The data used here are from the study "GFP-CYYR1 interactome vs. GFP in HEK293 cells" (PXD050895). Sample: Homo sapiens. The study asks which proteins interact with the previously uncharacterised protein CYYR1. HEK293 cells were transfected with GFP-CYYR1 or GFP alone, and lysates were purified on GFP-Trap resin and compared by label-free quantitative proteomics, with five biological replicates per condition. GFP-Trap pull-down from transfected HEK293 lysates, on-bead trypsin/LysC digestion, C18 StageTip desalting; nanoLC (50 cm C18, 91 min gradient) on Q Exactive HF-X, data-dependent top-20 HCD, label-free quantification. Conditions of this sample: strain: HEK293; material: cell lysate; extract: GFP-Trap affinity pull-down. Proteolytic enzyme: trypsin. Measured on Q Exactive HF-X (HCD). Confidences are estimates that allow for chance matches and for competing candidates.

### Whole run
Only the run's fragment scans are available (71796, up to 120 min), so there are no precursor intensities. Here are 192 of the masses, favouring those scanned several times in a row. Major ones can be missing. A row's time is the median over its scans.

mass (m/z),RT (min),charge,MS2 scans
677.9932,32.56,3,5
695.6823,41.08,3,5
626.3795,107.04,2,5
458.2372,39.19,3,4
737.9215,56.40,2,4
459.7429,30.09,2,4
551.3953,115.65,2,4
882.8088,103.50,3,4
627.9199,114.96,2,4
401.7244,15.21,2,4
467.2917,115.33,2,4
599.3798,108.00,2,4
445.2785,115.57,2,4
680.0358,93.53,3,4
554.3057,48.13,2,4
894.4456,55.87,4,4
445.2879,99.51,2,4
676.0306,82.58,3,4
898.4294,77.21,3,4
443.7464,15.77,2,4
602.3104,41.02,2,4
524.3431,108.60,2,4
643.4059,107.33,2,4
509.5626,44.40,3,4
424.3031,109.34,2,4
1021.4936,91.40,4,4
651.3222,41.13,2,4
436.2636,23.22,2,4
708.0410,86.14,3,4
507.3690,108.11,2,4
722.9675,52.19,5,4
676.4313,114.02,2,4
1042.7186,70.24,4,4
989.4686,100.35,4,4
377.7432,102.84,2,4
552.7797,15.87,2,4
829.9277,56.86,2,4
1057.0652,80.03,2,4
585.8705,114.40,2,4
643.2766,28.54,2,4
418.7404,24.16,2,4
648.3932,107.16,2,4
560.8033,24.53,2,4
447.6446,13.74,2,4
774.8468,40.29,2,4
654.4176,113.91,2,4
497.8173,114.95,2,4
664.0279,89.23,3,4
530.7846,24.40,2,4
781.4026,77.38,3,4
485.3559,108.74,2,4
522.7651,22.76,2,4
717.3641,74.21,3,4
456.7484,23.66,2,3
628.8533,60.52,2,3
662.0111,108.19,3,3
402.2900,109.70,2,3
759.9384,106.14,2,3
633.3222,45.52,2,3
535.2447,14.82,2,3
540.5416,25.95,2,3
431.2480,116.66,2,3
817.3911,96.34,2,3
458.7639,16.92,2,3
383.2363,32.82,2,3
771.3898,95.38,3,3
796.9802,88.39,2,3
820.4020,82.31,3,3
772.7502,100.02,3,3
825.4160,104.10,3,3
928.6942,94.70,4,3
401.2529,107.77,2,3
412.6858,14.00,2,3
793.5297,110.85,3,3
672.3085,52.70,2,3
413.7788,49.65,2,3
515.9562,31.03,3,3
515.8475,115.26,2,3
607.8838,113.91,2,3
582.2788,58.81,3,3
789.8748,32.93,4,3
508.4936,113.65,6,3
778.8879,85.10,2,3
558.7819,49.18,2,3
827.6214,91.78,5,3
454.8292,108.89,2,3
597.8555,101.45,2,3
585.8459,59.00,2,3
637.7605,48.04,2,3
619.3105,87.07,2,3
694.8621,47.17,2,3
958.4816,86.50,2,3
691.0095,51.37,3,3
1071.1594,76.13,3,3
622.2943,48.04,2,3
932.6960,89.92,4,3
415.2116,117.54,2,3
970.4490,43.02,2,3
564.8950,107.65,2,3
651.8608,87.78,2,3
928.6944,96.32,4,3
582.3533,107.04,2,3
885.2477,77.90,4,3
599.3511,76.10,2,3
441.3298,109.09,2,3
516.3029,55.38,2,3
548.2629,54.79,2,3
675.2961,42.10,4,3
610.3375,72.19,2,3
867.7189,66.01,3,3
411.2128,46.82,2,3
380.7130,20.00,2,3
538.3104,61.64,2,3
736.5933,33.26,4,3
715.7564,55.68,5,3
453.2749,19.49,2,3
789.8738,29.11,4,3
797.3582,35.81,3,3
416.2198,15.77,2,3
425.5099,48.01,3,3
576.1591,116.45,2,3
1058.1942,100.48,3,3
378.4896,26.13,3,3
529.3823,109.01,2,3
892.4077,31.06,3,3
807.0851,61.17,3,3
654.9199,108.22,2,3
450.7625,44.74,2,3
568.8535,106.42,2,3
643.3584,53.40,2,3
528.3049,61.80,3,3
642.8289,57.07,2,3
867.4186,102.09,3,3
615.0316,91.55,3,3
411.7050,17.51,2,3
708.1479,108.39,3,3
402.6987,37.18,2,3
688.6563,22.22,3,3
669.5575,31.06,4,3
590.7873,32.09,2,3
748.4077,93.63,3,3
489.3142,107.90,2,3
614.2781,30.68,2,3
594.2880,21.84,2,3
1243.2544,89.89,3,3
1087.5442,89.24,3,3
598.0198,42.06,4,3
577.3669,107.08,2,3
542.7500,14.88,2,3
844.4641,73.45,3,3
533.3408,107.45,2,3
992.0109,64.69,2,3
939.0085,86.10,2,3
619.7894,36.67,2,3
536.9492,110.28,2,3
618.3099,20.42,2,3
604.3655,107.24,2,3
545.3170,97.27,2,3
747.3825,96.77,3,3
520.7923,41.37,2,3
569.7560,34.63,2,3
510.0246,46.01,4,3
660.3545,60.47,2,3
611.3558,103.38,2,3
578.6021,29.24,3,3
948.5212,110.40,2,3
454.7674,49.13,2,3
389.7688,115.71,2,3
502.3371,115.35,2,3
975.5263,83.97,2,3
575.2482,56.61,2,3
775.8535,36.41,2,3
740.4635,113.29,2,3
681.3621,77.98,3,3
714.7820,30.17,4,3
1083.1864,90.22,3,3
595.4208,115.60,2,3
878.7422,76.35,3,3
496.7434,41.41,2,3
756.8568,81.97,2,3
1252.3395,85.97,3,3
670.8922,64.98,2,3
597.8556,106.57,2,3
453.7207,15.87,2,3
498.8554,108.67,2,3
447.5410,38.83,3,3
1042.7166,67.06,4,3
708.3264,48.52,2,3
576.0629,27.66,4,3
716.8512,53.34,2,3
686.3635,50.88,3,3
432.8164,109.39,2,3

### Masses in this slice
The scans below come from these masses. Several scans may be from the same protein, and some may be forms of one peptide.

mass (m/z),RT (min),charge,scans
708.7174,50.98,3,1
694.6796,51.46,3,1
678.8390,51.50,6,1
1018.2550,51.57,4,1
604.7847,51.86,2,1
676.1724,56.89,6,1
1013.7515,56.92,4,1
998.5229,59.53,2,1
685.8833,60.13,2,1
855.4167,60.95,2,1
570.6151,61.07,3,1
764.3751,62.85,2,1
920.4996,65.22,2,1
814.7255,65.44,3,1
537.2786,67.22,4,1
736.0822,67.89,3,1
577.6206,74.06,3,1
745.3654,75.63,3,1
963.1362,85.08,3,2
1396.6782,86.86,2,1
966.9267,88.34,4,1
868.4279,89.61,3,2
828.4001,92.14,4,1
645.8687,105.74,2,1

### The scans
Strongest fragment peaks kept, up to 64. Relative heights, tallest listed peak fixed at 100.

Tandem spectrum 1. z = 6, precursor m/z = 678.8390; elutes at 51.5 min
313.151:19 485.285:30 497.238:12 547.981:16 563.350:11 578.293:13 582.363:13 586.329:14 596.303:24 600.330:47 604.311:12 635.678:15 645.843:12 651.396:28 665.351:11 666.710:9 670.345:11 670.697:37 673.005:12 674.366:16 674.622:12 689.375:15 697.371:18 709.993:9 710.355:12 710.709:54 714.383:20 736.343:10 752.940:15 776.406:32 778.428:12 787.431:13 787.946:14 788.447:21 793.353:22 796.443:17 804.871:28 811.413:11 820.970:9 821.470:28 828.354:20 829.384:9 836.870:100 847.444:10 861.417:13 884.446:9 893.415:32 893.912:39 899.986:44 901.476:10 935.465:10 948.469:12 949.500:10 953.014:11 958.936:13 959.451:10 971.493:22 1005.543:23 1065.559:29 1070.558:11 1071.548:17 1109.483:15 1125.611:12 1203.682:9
Possible identities: {"AAPQSPSVPKKPGPPVLSSDPNMLSNEEAGHHFEQM(+15.99)LK": 0.60}
Protein: Nuclear pore complex protein Nup155 (NUP155, O75694), if the peptide is right
Fragment annotation:
* 586.329 = b12-NH3++
* 709.993 = y18+++
* 736.343 = y12++
* 793.353 = y13++
* 804.871 = y14-CH4SO++
* 811.413 = y6+
* 828.354 = y14-NH3++
* 836.870 = y14++
* 861.417 = y15-CH4SO++
* 893.415 = y15++
* 893.912 = y15++ isotope
* 948.469 = y7+
* 958.936 = y16++

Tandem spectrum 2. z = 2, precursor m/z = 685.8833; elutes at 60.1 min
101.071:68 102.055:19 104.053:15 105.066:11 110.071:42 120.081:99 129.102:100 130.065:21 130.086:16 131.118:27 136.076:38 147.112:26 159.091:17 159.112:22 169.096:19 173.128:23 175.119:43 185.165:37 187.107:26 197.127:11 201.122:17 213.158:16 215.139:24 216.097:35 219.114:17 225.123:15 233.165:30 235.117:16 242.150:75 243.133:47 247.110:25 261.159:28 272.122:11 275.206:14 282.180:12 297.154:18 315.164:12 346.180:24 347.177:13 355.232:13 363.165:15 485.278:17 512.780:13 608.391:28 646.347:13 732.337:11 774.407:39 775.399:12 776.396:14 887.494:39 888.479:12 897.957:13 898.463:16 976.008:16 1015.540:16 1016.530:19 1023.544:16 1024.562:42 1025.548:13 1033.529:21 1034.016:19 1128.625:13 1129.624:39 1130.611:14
Possible identities: {"IQLQ(+0.98)IQETLQR": 0.95}
Protein: Nuclear pore complex protein Nup155 (NUP155, O75694)
Fragment annotation:
* 101.071 = immonium Q
* 102.055 = immonium E
* 175.119 = y1+
* 225.123 = b2-NH3+
* 242.150 = b2+
* 315.164 = y5-NH3++
* 355.232 = b3+
* 646.347 = y5+
* 774.407 = y6+
* 887.494 = y7+
* 1016.530 = y8+
* 1129.624 = y9+

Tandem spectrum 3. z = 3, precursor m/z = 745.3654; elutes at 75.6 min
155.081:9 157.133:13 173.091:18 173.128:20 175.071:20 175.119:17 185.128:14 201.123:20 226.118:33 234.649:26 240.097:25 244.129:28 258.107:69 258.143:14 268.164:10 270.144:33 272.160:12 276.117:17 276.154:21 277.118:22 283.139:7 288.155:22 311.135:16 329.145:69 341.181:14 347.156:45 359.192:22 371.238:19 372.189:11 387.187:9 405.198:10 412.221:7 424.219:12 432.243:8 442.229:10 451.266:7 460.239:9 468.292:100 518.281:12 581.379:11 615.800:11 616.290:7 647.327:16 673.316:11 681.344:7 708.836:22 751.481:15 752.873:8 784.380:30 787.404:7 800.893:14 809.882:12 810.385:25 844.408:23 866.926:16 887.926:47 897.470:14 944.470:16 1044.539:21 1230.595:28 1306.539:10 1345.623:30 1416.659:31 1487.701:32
Possible identities: {"SSTAISSIAADGEFLHELEEK": 0.99}
Protein: Nuclear pore complex protein Nup155 (NUP155, O75694)
Fragment annotation:
* 155.081 = int TA-H2O
* 157.133 = int AI-CO
* 173.091 = int TA
* 173.128 = int IS-CO
* 175.071 = b2+
* 185.128 = int AI
* 201.123 = int IS
* 258.107 = b3-H2O+
* 258.143 = y2-H2O+
* 270.144 = int ISS-H2O
* 272.160 = int AIS
* 276.117 = b3+
* 276.154 = y2+
* 277.118 = int EF
* 288.155 = int ISS
* 329.145 = b4-H2O+
* 347.156 = b4+
* 359.192 = int AISS
* 387.187 = y3-H2O+
* 405.198 = y3+
* 432.243 = a5+
* 442.229 = b5-H2O+
* 460.239 = b5+
* 518.281 = y4+
* 615.800 = y10++
* 616.290 = b7-H2O+
* 647.327 = y5+
* 673.316 = y11++
* 708.836 = y12++
* 784.380 = y6+
* 800.893 = y14++
* 844.408 = y15++
* 887.926 = y16++
* 897.470 = y7+
* 944.470 = y17++
* 1044.539 = y8+
* 1230.595 = y10+
* 1345.623 = y11+
* 1416.659 = y12+
* 1487.701 = y13+

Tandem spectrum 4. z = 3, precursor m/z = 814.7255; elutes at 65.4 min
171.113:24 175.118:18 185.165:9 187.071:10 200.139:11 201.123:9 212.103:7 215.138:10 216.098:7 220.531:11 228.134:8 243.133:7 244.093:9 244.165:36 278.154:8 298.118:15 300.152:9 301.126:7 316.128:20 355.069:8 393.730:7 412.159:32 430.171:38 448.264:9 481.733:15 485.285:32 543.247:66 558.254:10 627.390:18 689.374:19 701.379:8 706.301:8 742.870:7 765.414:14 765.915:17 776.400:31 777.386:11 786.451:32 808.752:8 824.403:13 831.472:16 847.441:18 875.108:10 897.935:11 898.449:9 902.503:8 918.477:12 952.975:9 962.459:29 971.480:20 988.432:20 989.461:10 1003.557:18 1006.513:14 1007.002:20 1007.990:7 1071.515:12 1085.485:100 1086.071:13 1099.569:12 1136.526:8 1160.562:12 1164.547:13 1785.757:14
Possible identities: {"LGEEAFFYHSNCKEPGIAGLMK picked at isotope +1": 0.99}
Protein: Thymocyte nuclear protein 1 (THYN1, Q9P016)
Fragment annotation:
* 171.113 = b2+
* 278.154 = y2+
* 300.152 = b3+
* 393.730 = y8++
* 448.264 = y4+
* 742.870 = y14++
* 786.451 = y8+
* 824.403 = y15++
* 897.935 = y16++
* 962.459 = y17-H2O++
* 971.480 = y17++
* 1007.002 = y18++
* 1071.515 = y19++
* 1164.547 = y21++

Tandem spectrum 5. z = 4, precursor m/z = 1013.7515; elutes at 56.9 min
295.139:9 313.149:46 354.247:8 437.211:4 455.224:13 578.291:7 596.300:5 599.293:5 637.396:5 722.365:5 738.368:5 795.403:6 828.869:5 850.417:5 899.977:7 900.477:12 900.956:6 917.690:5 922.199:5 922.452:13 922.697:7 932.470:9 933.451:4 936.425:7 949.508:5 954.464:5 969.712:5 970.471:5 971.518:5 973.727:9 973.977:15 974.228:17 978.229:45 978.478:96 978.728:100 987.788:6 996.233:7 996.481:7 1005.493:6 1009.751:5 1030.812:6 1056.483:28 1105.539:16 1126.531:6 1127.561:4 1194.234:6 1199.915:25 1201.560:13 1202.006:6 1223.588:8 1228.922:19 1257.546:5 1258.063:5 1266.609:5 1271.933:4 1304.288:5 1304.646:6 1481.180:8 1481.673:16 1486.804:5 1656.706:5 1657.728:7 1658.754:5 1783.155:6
Possible identities: {"AAPQSPSVPKKPGPPVLSSDPNMLSNEEAGHHFEQMLK": 0.90}
Protein: Nuclear pore complex protein Nup155 (NUP155, O75694)
Fragment annotation:
* 295.139 = int PQS-H2O
* 313.149 = int PQS
* 354.247 = int PKK
* 437.211 = b5-H2O+
* 455.224 = b5+
* 596.300 = int PQSPSV
* 599.293 = y10++
* 637.396 = int PSVPKK
* 738.368 = b8+
* 795.403 = y6+
* 828.869 = y14++
* 932.470 = y7+
* 936.425 = y25+++
* 978.229 = y36++++
* 978.478 = y36++++ isotope
* 978.728 = y36++++ 2nd isotope
* 987.788 = y27+++
* 1056.483 = y18++
* 1105.539 = y30+++
* 1126.531 = y9+
* 1199.915 = y33+++
* 1228.922 = y34+++
* 1257.546 = y22++
* 1481.180 = y27++
* 1481.673 = y27++ isotope
* 1656.706 = y14+

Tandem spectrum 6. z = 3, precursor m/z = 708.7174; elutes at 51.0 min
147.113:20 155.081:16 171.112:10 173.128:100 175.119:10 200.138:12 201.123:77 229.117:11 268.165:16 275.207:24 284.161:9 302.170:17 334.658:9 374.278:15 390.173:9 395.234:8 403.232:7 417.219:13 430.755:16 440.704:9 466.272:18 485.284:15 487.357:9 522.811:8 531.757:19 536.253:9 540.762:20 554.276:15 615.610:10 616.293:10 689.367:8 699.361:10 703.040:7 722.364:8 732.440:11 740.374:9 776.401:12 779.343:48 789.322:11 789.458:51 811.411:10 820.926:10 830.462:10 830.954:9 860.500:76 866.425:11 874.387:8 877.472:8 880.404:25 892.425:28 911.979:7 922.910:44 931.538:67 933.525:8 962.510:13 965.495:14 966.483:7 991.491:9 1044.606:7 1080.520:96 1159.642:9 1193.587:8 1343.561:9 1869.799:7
Possible identities: {"SLTYKESGVDIAAGNMLVKK": 0.99}
Protein: Trifunctional purine biosynthetic protein adenosine-3 (GART, P22102)
Fragment annotation:
* 147.113 = y1+
* 173.128 = a2+
* 201.123 = b2+
* 229.117 = int DI
* 275.207 = y2+
* 284.161 = b3-H2O+
* 302.170 = b3+
* 374.278 = y3+
* 395.234 = y7++
* 430.755 = y8++
* 466.272 = y9++
* 487.357 = y4+
* 522.811 = y10++
* 531.757 = b10-H2O++
* 540.762 = b10++
* 703.040 = precursor-NH3+++
* 722.364 = b6+
* 732.440 = y6+
* 789.458 = y7+
* 830.462 = y16++
* 860.500 = y8+
* 866.425 = b8+
* 911.979 = y17++
* 931.538 = y9+
* 962.510 = y18++
* 965.495 = b9+
* 1044.606 = y10+
* 1080.520 = b10+
* 1159.642 = y11+
* 1193.587 = b11+

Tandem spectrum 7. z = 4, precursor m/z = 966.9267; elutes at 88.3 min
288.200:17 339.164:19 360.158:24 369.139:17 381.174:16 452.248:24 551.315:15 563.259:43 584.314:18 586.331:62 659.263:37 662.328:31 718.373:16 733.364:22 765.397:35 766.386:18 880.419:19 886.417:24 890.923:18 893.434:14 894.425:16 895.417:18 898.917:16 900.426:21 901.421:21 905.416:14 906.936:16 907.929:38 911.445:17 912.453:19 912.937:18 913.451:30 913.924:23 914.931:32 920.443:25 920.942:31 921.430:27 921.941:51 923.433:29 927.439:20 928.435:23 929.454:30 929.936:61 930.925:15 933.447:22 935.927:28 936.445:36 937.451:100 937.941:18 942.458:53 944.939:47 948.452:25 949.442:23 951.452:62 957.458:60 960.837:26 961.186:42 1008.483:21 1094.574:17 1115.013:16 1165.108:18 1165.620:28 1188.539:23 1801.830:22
Possible identities: {"ACGKAGCALLGGETAEM(+15.99)PDMYPPGEYDLAGFAVGAMER": 0.30, "ACGKAGCALLGGETAEMPDM(+15.99)YPPGEYDLAGFAVGAMER": 0.25}
These differ only in where the modification sits.
Protein: Trifunctional purine biosynthetic protein adenosine-3 (GART, P22102), if the peptide is right
Fragment annotation for the leading candidate:
* 563.259 = y5+
* 662.328 = y6+
* 733.364 = y7+
* 928.435 = b11-NH3+
* 937.451 = y9+
* 1008.483 = y10+

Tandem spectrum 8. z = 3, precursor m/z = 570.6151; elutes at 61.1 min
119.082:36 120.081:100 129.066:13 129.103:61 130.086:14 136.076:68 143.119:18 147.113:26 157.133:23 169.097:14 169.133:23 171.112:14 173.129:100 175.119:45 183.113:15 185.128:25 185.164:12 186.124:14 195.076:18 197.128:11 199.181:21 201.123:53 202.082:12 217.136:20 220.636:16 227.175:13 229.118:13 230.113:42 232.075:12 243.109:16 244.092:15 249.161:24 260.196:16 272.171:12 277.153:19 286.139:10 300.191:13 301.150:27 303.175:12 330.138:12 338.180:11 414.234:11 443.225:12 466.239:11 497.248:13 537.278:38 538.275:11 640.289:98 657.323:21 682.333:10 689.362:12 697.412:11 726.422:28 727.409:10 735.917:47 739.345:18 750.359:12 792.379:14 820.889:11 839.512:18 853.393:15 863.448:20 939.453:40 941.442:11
Possible identities: {"ISNQVDLSNVCAQYR": 0.99}
Protein: Nuclear pore complex protein Nup155 (NUP155, O75694)
Fragment annotation:
* 136.076 = immonium Y
* 173.129 = a2+
* 175.119 = y1+
* 183.113 = b2-H2O+
* 201.123 = b2+
* 301.150 = int SNV
* 338.180 = y2+
* 414.234 = int LSNV
* 443.225 = b4+
* 466.239 = y3+
* 537.278 = y4+
* 640.289 = y5+
* 657.323 = b6+
* 739.345 = y6+
* 853.393 = y7+

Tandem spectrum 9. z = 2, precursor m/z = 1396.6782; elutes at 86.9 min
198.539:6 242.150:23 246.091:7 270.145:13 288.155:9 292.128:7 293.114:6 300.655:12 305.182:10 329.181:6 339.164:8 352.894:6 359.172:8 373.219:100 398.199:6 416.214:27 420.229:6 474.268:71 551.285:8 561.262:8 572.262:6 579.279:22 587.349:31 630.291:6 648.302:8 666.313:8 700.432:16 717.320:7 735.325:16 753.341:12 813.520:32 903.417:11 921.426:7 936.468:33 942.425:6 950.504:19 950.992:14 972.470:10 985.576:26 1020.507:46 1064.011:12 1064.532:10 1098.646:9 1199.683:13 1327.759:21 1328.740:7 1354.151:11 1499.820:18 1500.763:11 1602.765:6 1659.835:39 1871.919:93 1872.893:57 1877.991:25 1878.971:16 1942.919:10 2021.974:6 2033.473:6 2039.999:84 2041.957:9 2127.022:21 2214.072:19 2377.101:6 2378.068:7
Possible identities: {"SSLQYSSPAPDGCGDQTLGDLLLTPTR": 0.99}
Protein: Trifunctional purine biosynthetic protein adenosine-3 (GART, P22102)
Fragment annotation:
* 242.150 = int LQ
* 270.145 = b3-H2O+
* 288.155 = b3+
* 292.128 = int QY
* 329.181 = int SLQ
* 373.219 = y3+
* 398.199 = b4-H2O+
* 416.214 = b4+
* 474.268 = y4+
* 551.285 = a5+
* 561.262 = b5-H2O+
* 579.279 = b5+
* 587.349 = y5+
* 648.302 = b6-H2O+
* 666.313 = b6+
* 700.432 = y6+
* 735.325 = b7-H2O+
* 753.341 = b7+
* 813.520 = y7+
* 903.417 = b9-H2O+
* 921.426 = b9+
* 936.468 = y18++
* 985.576 = y9+
* 1020.507 = y20++
* 1064.011 = y21++
* 1098.646 = y10+
* 1199.683 = y11+
* 1327.759 = y12+
* 1499.820 = y14+
* 1659.835 = y16+
* 1871.919 = y18+
* 1942.919 = y19+
* 2021.974 = y20-H2O+
* 2039.999 = y20+
* 2127.022 = y21+
* 2214.072 = y22+
* 2377.101 = y23+

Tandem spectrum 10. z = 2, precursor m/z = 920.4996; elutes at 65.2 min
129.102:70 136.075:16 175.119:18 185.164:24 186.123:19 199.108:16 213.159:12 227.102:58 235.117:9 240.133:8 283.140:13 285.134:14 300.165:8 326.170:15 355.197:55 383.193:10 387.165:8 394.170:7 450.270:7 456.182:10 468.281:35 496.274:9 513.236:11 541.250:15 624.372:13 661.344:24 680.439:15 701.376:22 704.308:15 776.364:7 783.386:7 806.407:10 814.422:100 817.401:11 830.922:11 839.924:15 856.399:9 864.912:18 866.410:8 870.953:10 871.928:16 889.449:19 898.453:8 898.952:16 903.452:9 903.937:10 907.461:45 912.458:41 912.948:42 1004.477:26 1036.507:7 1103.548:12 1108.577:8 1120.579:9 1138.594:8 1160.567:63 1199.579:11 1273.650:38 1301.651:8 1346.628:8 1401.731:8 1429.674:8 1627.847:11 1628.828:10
Possible identities: {"VLPEKLGVDLDAQTWR": 0.99}
Protein: Trifunctional purine biosynthetic protein adenosine-3 (GART, P22102)
Fragment annotation:
* 175.119 = y1+
* 185.164 = a2+
* 213.159 = b2+
* 355.197 = int PEK
* 468.281 = int LPEK
* 624.372 = int PEKLGV
* 661.344 = y5+
* 680.439 = b6+
* 701.376 = y12++
* 776.364 = y6+
* 814.422 = y14++
* 889.449 = y7+
* 1004.477 = y8+
* 1103.548 = y9+
* 1160.567 = y10+
* 1273.650 = y11+
* 1401.731 = y12+
* 1627.847 = y14+

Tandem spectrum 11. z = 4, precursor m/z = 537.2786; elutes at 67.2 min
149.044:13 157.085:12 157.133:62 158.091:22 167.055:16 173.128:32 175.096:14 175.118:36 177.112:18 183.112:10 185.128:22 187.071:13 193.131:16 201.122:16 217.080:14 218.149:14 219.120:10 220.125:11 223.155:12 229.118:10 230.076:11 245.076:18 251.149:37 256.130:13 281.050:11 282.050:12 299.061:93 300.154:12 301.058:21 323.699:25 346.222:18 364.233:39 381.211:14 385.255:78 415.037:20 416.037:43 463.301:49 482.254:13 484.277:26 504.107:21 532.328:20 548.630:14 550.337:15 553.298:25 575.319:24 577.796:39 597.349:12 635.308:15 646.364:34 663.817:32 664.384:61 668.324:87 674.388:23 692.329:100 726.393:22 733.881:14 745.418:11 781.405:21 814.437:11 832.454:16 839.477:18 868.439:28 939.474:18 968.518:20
Possible identities: {"HLLVSNVGGDGEEIERFFK": 0.99}
Protein: Nuclear pore complex protein Nup155 (NUP155, O75694)
Fragment annotation:
* 223.155 = a2+
* 230.076 = int GGD
* 251.149 = b2+
* 346.222 = b3-H2O+
* 364.233 = b3+
* 463.301 = b4+
* 532.328 = b5-H2O+
* 550.337 = b5+
* 577.796 = y9++
* 597.349 = y4+
* 635.308 = y10++
* 646.364 = b6-H2O+
* 663.817 = y11++
* 664.384 = b6+
* 692.329 = y12++
* 726.393 = y5+
* 839.477 = y6+
* 939.474 = y17-H2O++
* 968.518 = y7+

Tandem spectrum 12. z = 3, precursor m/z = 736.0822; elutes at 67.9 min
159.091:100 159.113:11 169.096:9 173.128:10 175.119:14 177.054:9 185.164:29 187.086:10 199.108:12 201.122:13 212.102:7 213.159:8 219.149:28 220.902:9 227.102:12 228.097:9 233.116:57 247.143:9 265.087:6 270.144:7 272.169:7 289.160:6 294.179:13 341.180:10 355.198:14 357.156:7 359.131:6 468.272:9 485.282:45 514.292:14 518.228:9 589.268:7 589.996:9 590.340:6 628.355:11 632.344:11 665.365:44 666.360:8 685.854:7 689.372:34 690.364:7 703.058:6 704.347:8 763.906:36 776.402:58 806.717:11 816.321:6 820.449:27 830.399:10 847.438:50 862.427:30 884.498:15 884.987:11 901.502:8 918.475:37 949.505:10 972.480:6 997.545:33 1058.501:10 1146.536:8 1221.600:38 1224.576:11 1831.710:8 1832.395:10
Compared with scan 10, the neutral mass is about 366.24 Da heavier. Shared peaks include scan 10's b2+ and y1+. Moved by the same mass, divided by the ion's charge: that scan's y12++ to 884.498 (y15++ here), y14++ to 997.545 (y17++ here).
Possible identities: {"VLPEKLGVDLDAQTWRIPR": 0.99}
Protein: Trifunctional purine biosynthetic protein adenosine-3 (GART, P22102)
Fragment annotation:
* 159.091 = immonium W
* 175.119 = y1+
* 185.164 = a2+
* 213.159 = b2+
* 272.169 = y2+
* 355.198 = int PEK
* 514.292 = y8++
* 590.340 = b11++
* 628.355 = y10++
* 665.365 = y17+++
* 685.854 = y11++
* 703.058 = y18+++
* 763.906 = y13++
* 820.449 = y14++
* 884.498 = y15++
* 997.545 = y17++

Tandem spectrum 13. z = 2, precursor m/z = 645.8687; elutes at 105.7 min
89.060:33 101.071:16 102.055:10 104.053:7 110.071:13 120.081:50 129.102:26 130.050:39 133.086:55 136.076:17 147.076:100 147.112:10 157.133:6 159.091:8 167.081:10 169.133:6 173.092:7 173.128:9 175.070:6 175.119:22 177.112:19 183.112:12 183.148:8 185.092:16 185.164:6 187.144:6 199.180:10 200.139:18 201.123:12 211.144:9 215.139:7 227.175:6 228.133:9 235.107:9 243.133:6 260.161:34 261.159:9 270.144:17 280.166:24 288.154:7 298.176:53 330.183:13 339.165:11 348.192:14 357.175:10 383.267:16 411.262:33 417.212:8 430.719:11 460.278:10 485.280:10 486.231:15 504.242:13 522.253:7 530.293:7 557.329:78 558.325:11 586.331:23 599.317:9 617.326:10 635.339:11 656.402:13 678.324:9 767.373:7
Possible identities: {"SSLSFLVPSLLQ": 0.99}
Protein: Nuclear pore complex protein Nup155 (NUP155, O75694)
Fragment annotation:
* 101.071 = immonium Q
* 120.081 = immonium F
* 130.050 = y1-NH3+
* 147.076 = y1+
* 175.070 = b2+
* 243.133 = y2-NH3+
* 260.161 = y2+
* 270.144 = b3-H2O+
* 280.166 = int PSL-H2O
* 288.154 = b3+
* 298.176 = int PSL
* 330.183 = int LSF-H2O
* 348.192 = int LSF
* 357.175 = b4-H2O+
* 411.262 = int PSLL
* 460.278 = y4+
* 504.242 = b5-H2O+
* 522.253 = b5+
* 557.329 = y5+
* 617.326 = b6-H2O+
* 635.339 = b6+
* 656.402 = y6+

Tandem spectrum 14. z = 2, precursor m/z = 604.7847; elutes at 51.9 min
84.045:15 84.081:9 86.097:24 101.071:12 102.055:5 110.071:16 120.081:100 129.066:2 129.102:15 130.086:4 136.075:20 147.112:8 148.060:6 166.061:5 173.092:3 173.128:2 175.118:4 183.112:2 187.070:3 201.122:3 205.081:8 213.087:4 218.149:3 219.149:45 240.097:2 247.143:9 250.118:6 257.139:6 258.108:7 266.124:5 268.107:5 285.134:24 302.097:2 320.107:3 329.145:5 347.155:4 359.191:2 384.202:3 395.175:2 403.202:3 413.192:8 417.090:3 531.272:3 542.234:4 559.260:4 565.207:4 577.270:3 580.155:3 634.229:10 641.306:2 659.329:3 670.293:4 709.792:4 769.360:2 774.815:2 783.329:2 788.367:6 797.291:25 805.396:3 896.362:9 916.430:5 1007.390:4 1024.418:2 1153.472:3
Relative to scan 3, the neutral mass is about 1025.52 Da lighter. Recurring here: scan 3's b4+. Moved by the same mass: that scan's y10+ to 205.081 (y2+ here), y11+ to 320.107 (y3+ here).
Possible identities: {"SSTAISSIAADGE": 0.80}
Protein: Nuclear pore complex protein Nup155 (NUP155, O75694), if the peptide is right
Fragment annotation:
* 84.045 = immonium E-H2O
* 86.097 = immonium L/I
* 102.055 = immonium E
* 148.060 = y1+
* 187.070 = y2-H2O+
* 205.081 = y2+
* 258.108 = b3-H2O+
* 302.097 = y3-H2O+
* 320.107 = y3+
* 329.145 = b4-H2O+
* 347.155 = b4+

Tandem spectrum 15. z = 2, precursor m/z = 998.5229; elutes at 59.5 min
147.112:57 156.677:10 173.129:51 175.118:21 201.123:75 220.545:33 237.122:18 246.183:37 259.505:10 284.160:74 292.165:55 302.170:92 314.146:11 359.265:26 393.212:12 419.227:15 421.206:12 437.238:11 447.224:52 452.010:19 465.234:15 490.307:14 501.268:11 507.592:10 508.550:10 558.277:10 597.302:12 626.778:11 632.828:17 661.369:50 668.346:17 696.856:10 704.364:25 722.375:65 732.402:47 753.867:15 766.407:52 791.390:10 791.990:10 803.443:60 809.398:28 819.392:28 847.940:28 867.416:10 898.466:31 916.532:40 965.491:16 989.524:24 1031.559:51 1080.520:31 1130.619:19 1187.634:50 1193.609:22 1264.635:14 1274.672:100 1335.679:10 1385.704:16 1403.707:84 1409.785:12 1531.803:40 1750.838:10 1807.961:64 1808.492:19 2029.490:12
Against scan 6, this peptide measures about 128.10 Da lighter. Shared peaks include that scan's b2+, b3+, b6+, b9+, b10+, b11+ and y1+. Shifted by that mass: scan 6's y3+ to 246.183 (y2+ here), y4+ to 359.265 (y3+ here), y7+ to 661.369 (y6+ here), y8+ to 732.402 (y7+ here), y9+ to 803.443 (y8+ here).
Possible identities: {"SLTYKESGVDIAAGNMLVK": 0.99}
Protein: Trifunctional purine biosynthetic protein adenosine-3 (GART, P22102)
Fragment annotation:
* 147.112 = y1+
* 173.129 = a2+
* 201.123 = b2+
* 246.183 = y2+
* 284.160 = b3-H2O+
* 292.165 = int YK
* 302.170 = b3+
* 314.146 = int AAGN
* 359.265 = y3+
* 393.212 = int TYK
* 421.206 = int YKE
* 437.238 = a4+
* 447.224 = b4-H2O+
* 465.234 = b4+
* 490.307 = y4+
* 597.302 = b11++
* 632.828 = b12++
* 661.369 = y6+
* 668.346 = b13++
* 696.856 = b14++
* 704.364 = b6-H2O+
* 722.375 = b6+
* 732.402 = y7+
* 753.867 = b15++
* 766.407 = y15++
* 791.390 = b7-H2O+
* 803.443 = y8+
* 809.398 = b7+
* 819.392 = b16++
* 847.940 = y16++
* 867.416 = b17-NH3++
* 898.466 = y17++
* 916.532 = y9+
* 965.491 = b9+
* 989.524 = precursor-H2O++
* 1031.559 = y10+
* 1080.520 = b10+
* 1130.619 = y11+
* 1187.634 = y12+
* 1193.609 = b11+
* 1264.635 = b12+
* 1274.672 = y13+
* 1335.679 = b13+
* 1385.704 = y14-H2O+
* 1403.707 = y14+
* 1531.803 = y15+
* 1750.838 = b17+

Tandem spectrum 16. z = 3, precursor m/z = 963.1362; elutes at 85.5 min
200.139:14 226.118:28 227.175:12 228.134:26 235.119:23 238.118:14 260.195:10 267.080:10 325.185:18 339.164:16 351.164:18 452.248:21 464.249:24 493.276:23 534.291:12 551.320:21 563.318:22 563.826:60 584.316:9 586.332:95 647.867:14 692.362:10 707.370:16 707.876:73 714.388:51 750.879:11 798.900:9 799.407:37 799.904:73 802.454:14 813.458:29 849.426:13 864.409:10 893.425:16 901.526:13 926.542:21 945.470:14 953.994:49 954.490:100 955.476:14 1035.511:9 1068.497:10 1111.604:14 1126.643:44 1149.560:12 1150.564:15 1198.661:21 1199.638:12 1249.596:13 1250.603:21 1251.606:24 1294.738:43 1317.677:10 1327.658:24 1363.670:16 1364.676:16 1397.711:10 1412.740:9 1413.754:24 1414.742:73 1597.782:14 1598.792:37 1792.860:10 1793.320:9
Possible identities: {"LLEGDGGPNTGGMGAYCPAPQVSNDLLLK": 0.90}
Protein: Trifunctional purine biosynthetic protein adenosine-3 (GART, P22102)
Fragment annotation:
* 227.175 = b2+
* 260.195 = y2+
* 563.826 = y10++
* 647.867 = y12++
* 802.454 = y7+
* 901.526 = y8+
* 1068.497 = b12+
* 1126.643 = y10+
* 1294.738 = y12+

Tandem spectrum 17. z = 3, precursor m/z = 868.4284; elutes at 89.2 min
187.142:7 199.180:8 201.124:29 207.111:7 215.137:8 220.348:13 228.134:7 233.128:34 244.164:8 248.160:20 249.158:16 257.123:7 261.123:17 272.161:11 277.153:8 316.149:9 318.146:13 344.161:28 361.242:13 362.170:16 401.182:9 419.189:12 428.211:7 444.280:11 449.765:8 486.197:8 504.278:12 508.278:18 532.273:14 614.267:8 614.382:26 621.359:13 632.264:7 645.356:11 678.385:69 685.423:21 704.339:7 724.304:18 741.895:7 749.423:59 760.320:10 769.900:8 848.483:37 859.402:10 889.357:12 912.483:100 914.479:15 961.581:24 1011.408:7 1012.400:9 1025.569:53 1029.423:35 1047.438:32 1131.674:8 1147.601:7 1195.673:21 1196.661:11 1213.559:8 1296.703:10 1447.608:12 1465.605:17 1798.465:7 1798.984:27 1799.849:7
Possible identities: {"TVDGMQQEGTPYTGILYAGIM(+15.99)LTK": 0.99}
Protein: Trifunctional purine biosynthetic protein adenosine-3 (GART, P22102)
Fragment annotation:
* 187.142 = int LT-CO
* 201.124 = b2+
* 215.137 = int LT
* 233.128 = int PY-CO
* 248.160 = y2+
* 249.158 = int LY-CO
* 257.123 = int QQ
* 261.123 = int PY
* 272.161 = int TGI
* 277.153 = int LY
* 316.149 = b3+
* 318.146 = int GIM(+15.99)
* 344.161 = int TPY-H2O
* 361.242 = y3+
* 362.170 = int TPY
* 419.189 = int GTPY
* 444.280 = y4-CH4SO+
* 486.197 = b5-H2O+
* 504.278 = y9-H2O++
* 508.278 = y4+
* 532.273 = int PYTGI
* 614.267 = b6-H2O+
* 614.382 = y6-CH4SO+
* 621.359 = y5+
* 632.264 = b6+
* 645.356 = int PYTGIL
* 678.385 = y6+
* 685.423 = y7-CH4SO+
* 749.423 = y7+
* 760.320 = b7+
* 848.483 = y8-CH4SO+
* 889.357 = b8+
* 912.483 = y8+
* 1025.569 = y9+
* 1029.423 = b10-H2O+
* 1047.438 = b10+
* 1131.674 = y11-CH4SO+
* 1195.673 = y11+
* 1296.703 = y12+
* 1447.608 = b14-H2O+
* 1465.605 = b14+

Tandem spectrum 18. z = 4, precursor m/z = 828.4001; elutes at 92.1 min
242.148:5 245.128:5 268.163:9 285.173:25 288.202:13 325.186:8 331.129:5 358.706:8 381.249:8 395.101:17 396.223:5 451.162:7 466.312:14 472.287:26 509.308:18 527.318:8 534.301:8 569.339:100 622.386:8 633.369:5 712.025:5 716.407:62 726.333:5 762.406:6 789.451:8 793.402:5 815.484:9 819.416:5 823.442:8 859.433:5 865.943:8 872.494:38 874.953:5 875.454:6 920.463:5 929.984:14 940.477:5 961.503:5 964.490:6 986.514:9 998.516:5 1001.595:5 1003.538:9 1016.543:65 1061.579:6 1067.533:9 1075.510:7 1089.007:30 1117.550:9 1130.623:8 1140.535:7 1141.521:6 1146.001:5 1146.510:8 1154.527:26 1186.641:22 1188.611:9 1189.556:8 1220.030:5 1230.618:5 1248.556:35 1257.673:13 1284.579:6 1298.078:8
Possible identities: {"RVPLPPELVE(-18.01)QFGHM(+15.99)QCNCMMGVFPPISR": 0.30}
Protein: Nuclear pore complex protein Nup155 (NUP155, O75694), if the peptide is right
Fragment annotation:
* 245.128 = y2-NH3+
* 285.173 = y5++
* 358.706 = y6++
* 466.312 = b4+
* 472.287 = y4+
* 569.339 = y5+
* 716.407 = y6+
* 726.333 = b19+++
* 789.451 = b7+
* 815.484 = y7+
* 872.494 = y8+
* 920.463 = b16-NH3++
* 986.514 = y9-NH3+
* 1001.595 = b9+
* 1003.538 = y9+
* 1089.007 = b19++
* 1117.550 = y10-NH3+
* 1146.001 = b20-NH3++
* 1146.510 = b20-NH3++ isotope
* 1154.527 = b20++
* 1220.030 = b21++
* 1248.556 = b22++
* 1298.078 = b23++

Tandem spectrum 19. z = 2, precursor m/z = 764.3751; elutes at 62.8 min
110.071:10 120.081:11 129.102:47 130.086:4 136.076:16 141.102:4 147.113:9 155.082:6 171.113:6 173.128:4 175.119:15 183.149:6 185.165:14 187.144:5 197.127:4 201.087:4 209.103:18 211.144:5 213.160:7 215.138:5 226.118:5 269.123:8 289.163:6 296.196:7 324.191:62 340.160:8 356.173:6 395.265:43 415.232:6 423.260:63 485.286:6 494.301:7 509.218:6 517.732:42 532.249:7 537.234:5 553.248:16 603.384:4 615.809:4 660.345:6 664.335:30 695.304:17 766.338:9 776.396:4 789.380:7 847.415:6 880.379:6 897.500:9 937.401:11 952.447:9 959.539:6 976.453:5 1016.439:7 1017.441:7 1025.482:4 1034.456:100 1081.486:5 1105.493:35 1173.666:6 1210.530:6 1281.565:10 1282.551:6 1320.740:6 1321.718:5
Possible identities: {"(-17.03)-QVLVAPGNAGTACSEK": 0.99}
Protein: Trifunctional purine biosynthetic protein adenosine-3 (GART, P22102)
Fragment annotation:
* 129.102 = y1-H2O+
* 130.086 = y1-NH3+
* 147.113 = y1+
* 155.082 = int PG
* 171.113 = int VA
* 185.165 = int VL-CO
* 213.160 = int VL
* 226.118 = int APG
* 269.123 = int PGN
* 296.196 = a3+
* 324.191 = b3+
* 340.160 = int APGN
* 395.265 = a4+
* 423.260 = b4+
* 494.301 = b5+
* 509.218 = y11-NH3++
* 517.732 = y11++
* 537.234 = y5+
* 553.248 = y12++
* 695.304 = y7+
* 766.338 = y8+
* 880.379 = y9+
* 937.401 = y10+
* 1016.439 = y11-H2O+
* 1017.441 = y11-H2O+ isotope
* 1034.456 = y11+
* 1105.493 = y12+

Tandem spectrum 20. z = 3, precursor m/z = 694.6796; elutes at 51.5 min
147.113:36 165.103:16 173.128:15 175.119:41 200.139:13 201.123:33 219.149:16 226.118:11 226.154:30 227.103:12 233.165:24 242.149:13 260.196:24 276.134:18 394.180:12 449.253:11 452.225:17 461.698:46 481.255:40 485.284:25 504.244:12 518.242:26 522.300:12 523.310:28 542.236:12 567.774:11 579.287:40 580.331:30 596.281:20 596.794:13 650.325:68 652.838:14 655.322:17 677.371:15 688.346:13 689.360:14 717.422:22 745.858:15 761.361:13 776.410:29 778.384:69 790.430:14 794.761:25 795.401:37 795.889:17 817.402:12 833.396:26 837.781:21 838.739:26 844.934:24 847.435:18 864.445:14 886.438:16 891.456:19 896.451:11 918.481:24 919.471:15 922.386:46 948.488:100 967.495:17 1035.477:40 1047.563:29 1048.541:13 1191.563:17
Possible identities: {"KHGEPEEDIVGLQAFQER": 0.99}
Protein: Nuclear pore complex protein Nup155 (NUP155, O75694)
Fragment annotation:
* 175.119 = y1+
* 227.103 = int EP
* 242.149 = int LQ
* 276.134 = int FQ
* 452.225 = b4+
* 461.698 = b8++
* 518.242 = b9++
* 567.774 = b10++
* 579.287 = y4+
* 596.281 = b11++
* 650.325 = y5+
* 761.361 = y6-NH3+
* 778.384 = y6+
* 817.402 = b15-NH3++
* 922.386 = b8+
* 948.488 = y8+
* 1035.477 = b9+
* 1047.563 = y9+
* 1191.563 = b11+

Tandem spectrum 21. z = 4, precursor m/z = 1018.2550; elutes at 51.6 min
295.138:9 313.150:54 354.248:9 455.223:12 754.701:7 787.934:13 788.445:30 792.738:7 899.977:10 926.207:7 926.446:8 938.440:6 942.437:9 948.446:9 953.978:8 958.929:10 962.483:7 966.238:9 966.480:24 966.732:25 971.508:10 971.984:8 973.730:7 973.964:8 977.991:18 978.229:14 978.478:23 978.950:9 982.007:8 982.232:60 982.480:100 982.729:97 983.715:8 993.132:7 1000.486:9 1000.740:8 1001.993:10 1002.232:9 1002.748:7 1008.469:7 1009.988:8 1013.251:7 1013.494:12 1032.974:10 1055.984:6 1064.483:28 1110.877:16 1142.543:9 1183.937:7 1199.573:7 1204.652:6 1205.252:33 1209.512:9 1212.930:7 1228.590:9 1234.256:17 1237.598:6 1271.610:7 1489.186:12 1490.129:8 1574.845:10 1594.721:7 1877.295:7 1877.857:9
Possible identities: {"AAPQSPSVPKKPGPPVLSSDPNMLSNEEAGHHFEQM(+15.99)LK picked at isotope +2": 0.60}
Protein: Nuclear pore complex protein Nup155 (NUP155, O75694), if the peptide is right
Fragment annotation:
* 455.223 = b5+
* 948.446 = y7+
* 958.929 = y16++
* 982.232 = y36++++
* 982.480 = y36++++ isotope
* 982.729 = y36++++ 2nd isotope
* 993.132 = y27+++
* 1013.251 = precursor-H2O++++
* 1013.494 = precursor-NH3++++
* 1055.984 = y18-NH3++
* 1064.483 = y18++
* 1110.877 = y30+++
* 1142.543 = y9+
* 1205.252 = y33+++
* 1234.256 = y34+++
* 1489.186 = y27++

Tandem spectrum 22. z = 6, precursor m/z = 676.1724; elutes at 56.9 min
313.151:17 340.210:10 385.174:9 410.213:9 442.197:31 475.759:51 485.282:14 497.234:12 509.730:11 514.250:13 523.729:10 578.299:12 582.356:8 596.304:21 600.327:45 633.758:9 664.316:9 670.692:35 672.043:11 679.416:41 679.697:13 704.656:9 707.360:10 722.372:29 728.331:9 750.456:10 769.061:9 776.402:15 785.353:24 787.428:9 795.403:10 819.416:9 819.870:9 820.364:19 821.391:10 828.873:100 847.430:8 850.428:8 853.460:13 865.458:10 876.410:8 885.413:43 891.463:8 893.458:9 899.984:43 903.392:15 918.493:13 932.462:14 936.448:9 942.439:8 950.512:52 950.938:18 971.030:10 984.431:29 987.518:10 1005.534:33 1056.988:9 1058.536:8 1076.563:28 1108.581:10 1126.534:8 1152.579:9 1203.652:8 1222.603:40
The same neutral mass as scan 5, in a different charge state and at about the same time. The peaks in common include that scan's y6+, y7+, y9+ and y14++.
Possible identities: {"AAPQSPSVPKKPGPPVLSSDPNMLSNEEAGHHFEQMLK": 0.90}
Protein: Nuclear pore complex protein Nup155 (NUP155, O75694)
Fragment annotation:
* 313.151 = int PQS
* 497.234 = int PQSPS
* 596.304 = int PQSPSV
* 704.656 = y18+++
* 728.331 = y12++
* 785.353 = y13++
* 795.403 = y6+
* 819.870 = y14-H2O++
* 820.364 = y14-NH3++
* 828.873 = y14++
* 876.410 = y15-H2O++
* 885.413 = y15++
* 932.462 = y7+
* 936.448 = y25+++
* 942.439 = y16-NH3++
* 950.938 = y16++
* 971.030 = b20++
* 1076.563 = b22++
* 1126.534 = y9+

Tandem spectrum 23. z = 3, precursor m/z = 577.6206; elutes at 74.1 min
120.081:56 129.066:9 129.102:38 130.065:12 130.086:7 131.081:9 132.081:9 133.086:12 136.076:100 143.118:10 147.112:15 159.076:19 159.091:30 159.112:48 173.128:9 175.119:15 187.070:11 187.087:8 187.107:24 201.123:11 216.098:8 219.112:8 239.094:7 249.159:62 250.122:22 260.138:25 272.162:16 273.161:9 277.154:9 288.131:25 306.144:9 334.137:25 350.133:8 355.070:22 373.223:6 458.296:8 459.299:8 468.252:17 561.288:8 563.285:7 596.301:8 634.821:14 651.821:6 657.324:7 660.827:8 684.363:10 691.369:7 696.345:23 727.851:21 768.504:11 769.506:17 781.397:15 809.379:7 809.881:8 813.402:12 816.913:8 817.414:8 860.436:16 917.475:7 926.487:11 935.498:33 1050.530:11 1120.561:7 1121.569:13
Possible identities: {"LYGEFADPFKLAECK": 0.99}
Protein: Nuclear pore complex protein Nup155 (NUP155, O75694)
Fragment annotation:
* 120.081 = immonium F
* 129.102 = y1-H2O+
* 130.086 = y1-NH3+
* 136.076 = immonium Y
* 147.112 = y1+
* 249.159 = a2+
* 250.122 = y2+
* 277.154 = b2+
* 334.137 = int GEF
* 350.133 = int YGE
* 373.223 = int PFK
* 468.252 = y8++
* 561.288 = y10++
* 563.285 = y5+
* 634.821 = y11++
* 691.369 = y6+
* 727.851 = y13++
* 809.379 = y14++
* 809.881 = y14++ isotope
* 917.475 = y8-H2O+
* 935.498 = y8+
* 1050.530 = y9+
* 1121.569 = y10+
Further peaks fit a co-eluting peptide: SVTWISAGLAEAGHLEGHCLVR/4 at m/z 577.30, with y1+ 175.119, b2+ 187.107, y6+ 684.363, y7+ 813.402, y8+ 926.487, y10+ 1120.561

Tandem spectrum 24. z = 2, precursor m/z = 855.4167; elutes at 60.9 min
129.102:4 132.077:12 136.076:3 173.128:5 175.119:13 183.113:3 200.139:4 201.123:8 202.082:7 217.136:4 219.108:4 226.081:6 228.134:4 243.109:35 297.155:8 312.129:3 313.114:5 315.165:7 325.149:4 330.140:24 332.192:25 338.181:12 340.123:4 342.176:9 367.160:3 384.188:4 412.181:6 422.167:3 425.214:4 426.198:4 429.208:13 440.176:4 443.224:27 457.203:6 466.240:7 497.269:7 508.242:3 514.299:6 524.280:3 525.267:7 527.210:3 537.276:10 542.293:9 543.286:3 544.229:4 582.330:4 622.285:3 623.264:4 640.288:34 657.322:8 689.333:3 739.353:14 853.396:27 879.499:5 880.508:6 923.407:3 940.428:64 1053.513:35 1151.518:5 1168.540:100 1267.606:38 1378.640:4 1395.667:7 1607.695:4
The same neutral mass as scan 8, at another charge and at about the same time. Recurring here: that scan's b6+, y1+, y2+, y3+, y4+, y5+, y6+ and y7+.
Possible identities: {"ISNQVDLSNVCAQYR": 0.99}
Protein: Nuclear pore complex protein Nup155 (NUP155, O75694)
Fragment annotation:
* 136.076 = immonium Y
* 173.128 = a2+
* 175.119 = y1+
* 183.113 = b2-H2O+
* 200.139 = int QV-CO
* 201.123 = b2+
* 202.082 = int SN
* 228.134 = int QV
* 243.109 = int NQ
* 297.155 = b3-H2O+
* 312.129 = int SNQ-H2O
* 315.165 = b3+
* 330.140 = int SNQ
* 338.181 = y2+
* 342.176 = int NQV
* 425.214 = b4-H2O+
* 426.198 = b4-NH3+
* 429.208 = int SNQV
* 443.224 = b4+
* 457.203 = int NQVD
* 466.240 = y3+
* 514.299 = a5+
* 524.280 = b5-H2O+
* 525.267 = b5-NH3+
* 537.276 = y4+
* 542.293 = b5+
* 623.264 = y5-NH3+
* 640.288 = y5+
* 657.322 = b6+
* 689.333 = y12-H2O++
* 739.353 = y6+
* 853.396 = y7+
* 923.407 = y8-NH3+
* 940.428 = y8+
* 1053.513 = y9+
* 1151.518 = y10-NH3+
* 1168.540 = y10+
* 1267.606 = y11+
* 1378.640 = y12-NH3+
* 1395.667 = y12+

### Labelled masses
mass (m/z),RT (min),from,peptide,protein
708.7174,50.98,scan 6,SLTYKESGVDIAAGNMLVKK,GART
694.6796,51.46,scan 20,KHGEPEEDIVGLQAFQER,NUP155
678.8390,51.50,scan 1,AAPQSPSVPKKPGPPVLSSDPNMLSNEEAGHHFEQM(+15.99)LK (uncertain),"NUP155, if the peptide is right"
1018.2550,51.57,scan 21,AAPQSPSVPKKPGPPVLSSDPNMLSNEEAGHHFEQM(+15.99)LK picked at isotope +2 (uncertain),"NUP155, if the peptide is right"
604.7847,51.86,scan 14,SSTAISSIAADGE (uncertain),"NUP155, if the peptide is right"
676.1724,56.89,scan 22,AAPQSPSVPKKPGPPVLSSDPNMLSNEEAGHHFEQMLK,NUP155
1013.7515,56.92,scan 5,AAPQSPSVPKKPGPPVLSSDPNMLSNEEAGHHFEQMLK,NUP155
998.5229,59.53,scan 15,SLTYKESGVDIAAGNMLVK,GART
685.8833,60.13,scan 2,IQLQ(+0.98)IQETLQR,NUP155
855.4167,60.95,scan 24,ISNQVDLSNVCAQYR,NUP155
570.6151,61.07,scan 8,ISNQVDLSNVCAQYR,NUP155
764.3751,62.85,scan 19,(-17.03)-QVLVAPGNAGTACSEK,GART
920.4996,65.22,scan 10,VLPEKLGVDLDAQTWR,GART
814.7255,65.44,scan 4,LGEEAFFYHSNCKEPGIAGLMK picked at isotope +1,THYN1
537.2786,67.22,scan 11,HLLVSNVGGDGEEIERFFK,NUP155
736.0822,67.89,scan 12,VLPEKLGVDLDAQTWRIPR,GART
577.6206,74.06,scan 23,LYGEFADPFKLAECK,NUP155
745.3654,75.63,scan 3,SSTAISSIAADGEFLHELEEK,NUP155
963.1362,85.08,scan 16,LLEGDGGPNTGGMGAYCPAPQVSNDLLLK,GART
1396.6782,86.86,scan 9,SSLQYSSPAPDGCGDQTLGDLLLTPTR,GART
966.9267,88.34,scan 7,ACGKAGCALLGGETAEM(+15.99)PDMYPPGEYDLAGFAVGAMER (only a guess),"GART, if the peptide is right"
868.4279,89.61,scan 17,TVDGMQQEGTPYTGILYAGIM(+15.99)LTK,GART
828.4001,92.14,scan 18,RVPLPPELVE(-18.01)QFGHM(+15.99)QCNCMMGVFPPISR (only a guess),"NUP155, if the peptide is right"
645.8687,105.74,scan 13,SSLSFLVPSLLQ,NUP155

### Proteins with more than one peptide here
- Scans 2, 3, 5, 8, 11, 13, 20, 22, 23 and 24: 8 peptides of Nuclear pore complex protein Nup155 (NUP155, O75694). These scans cover residues 259-270, 522-540, 907-921, 951-968, 988-1025, 1127-1147, 1153-1163 and 1188-1202 of its 1391 residues. Scans 1, 14, 18 and 21 may belong here too.
- Scans 6, 9, 10, 12, 15, 16, 17 and 19: 8 peptides of Trifunctional purine biosynthetic protein adenosine-3 (GART, P22102). These scans cover residues 29-44, 221-249, 258-281, 434-453, 634-660 and 693-711 of its 1010 residues. Scan 7 may belong here too.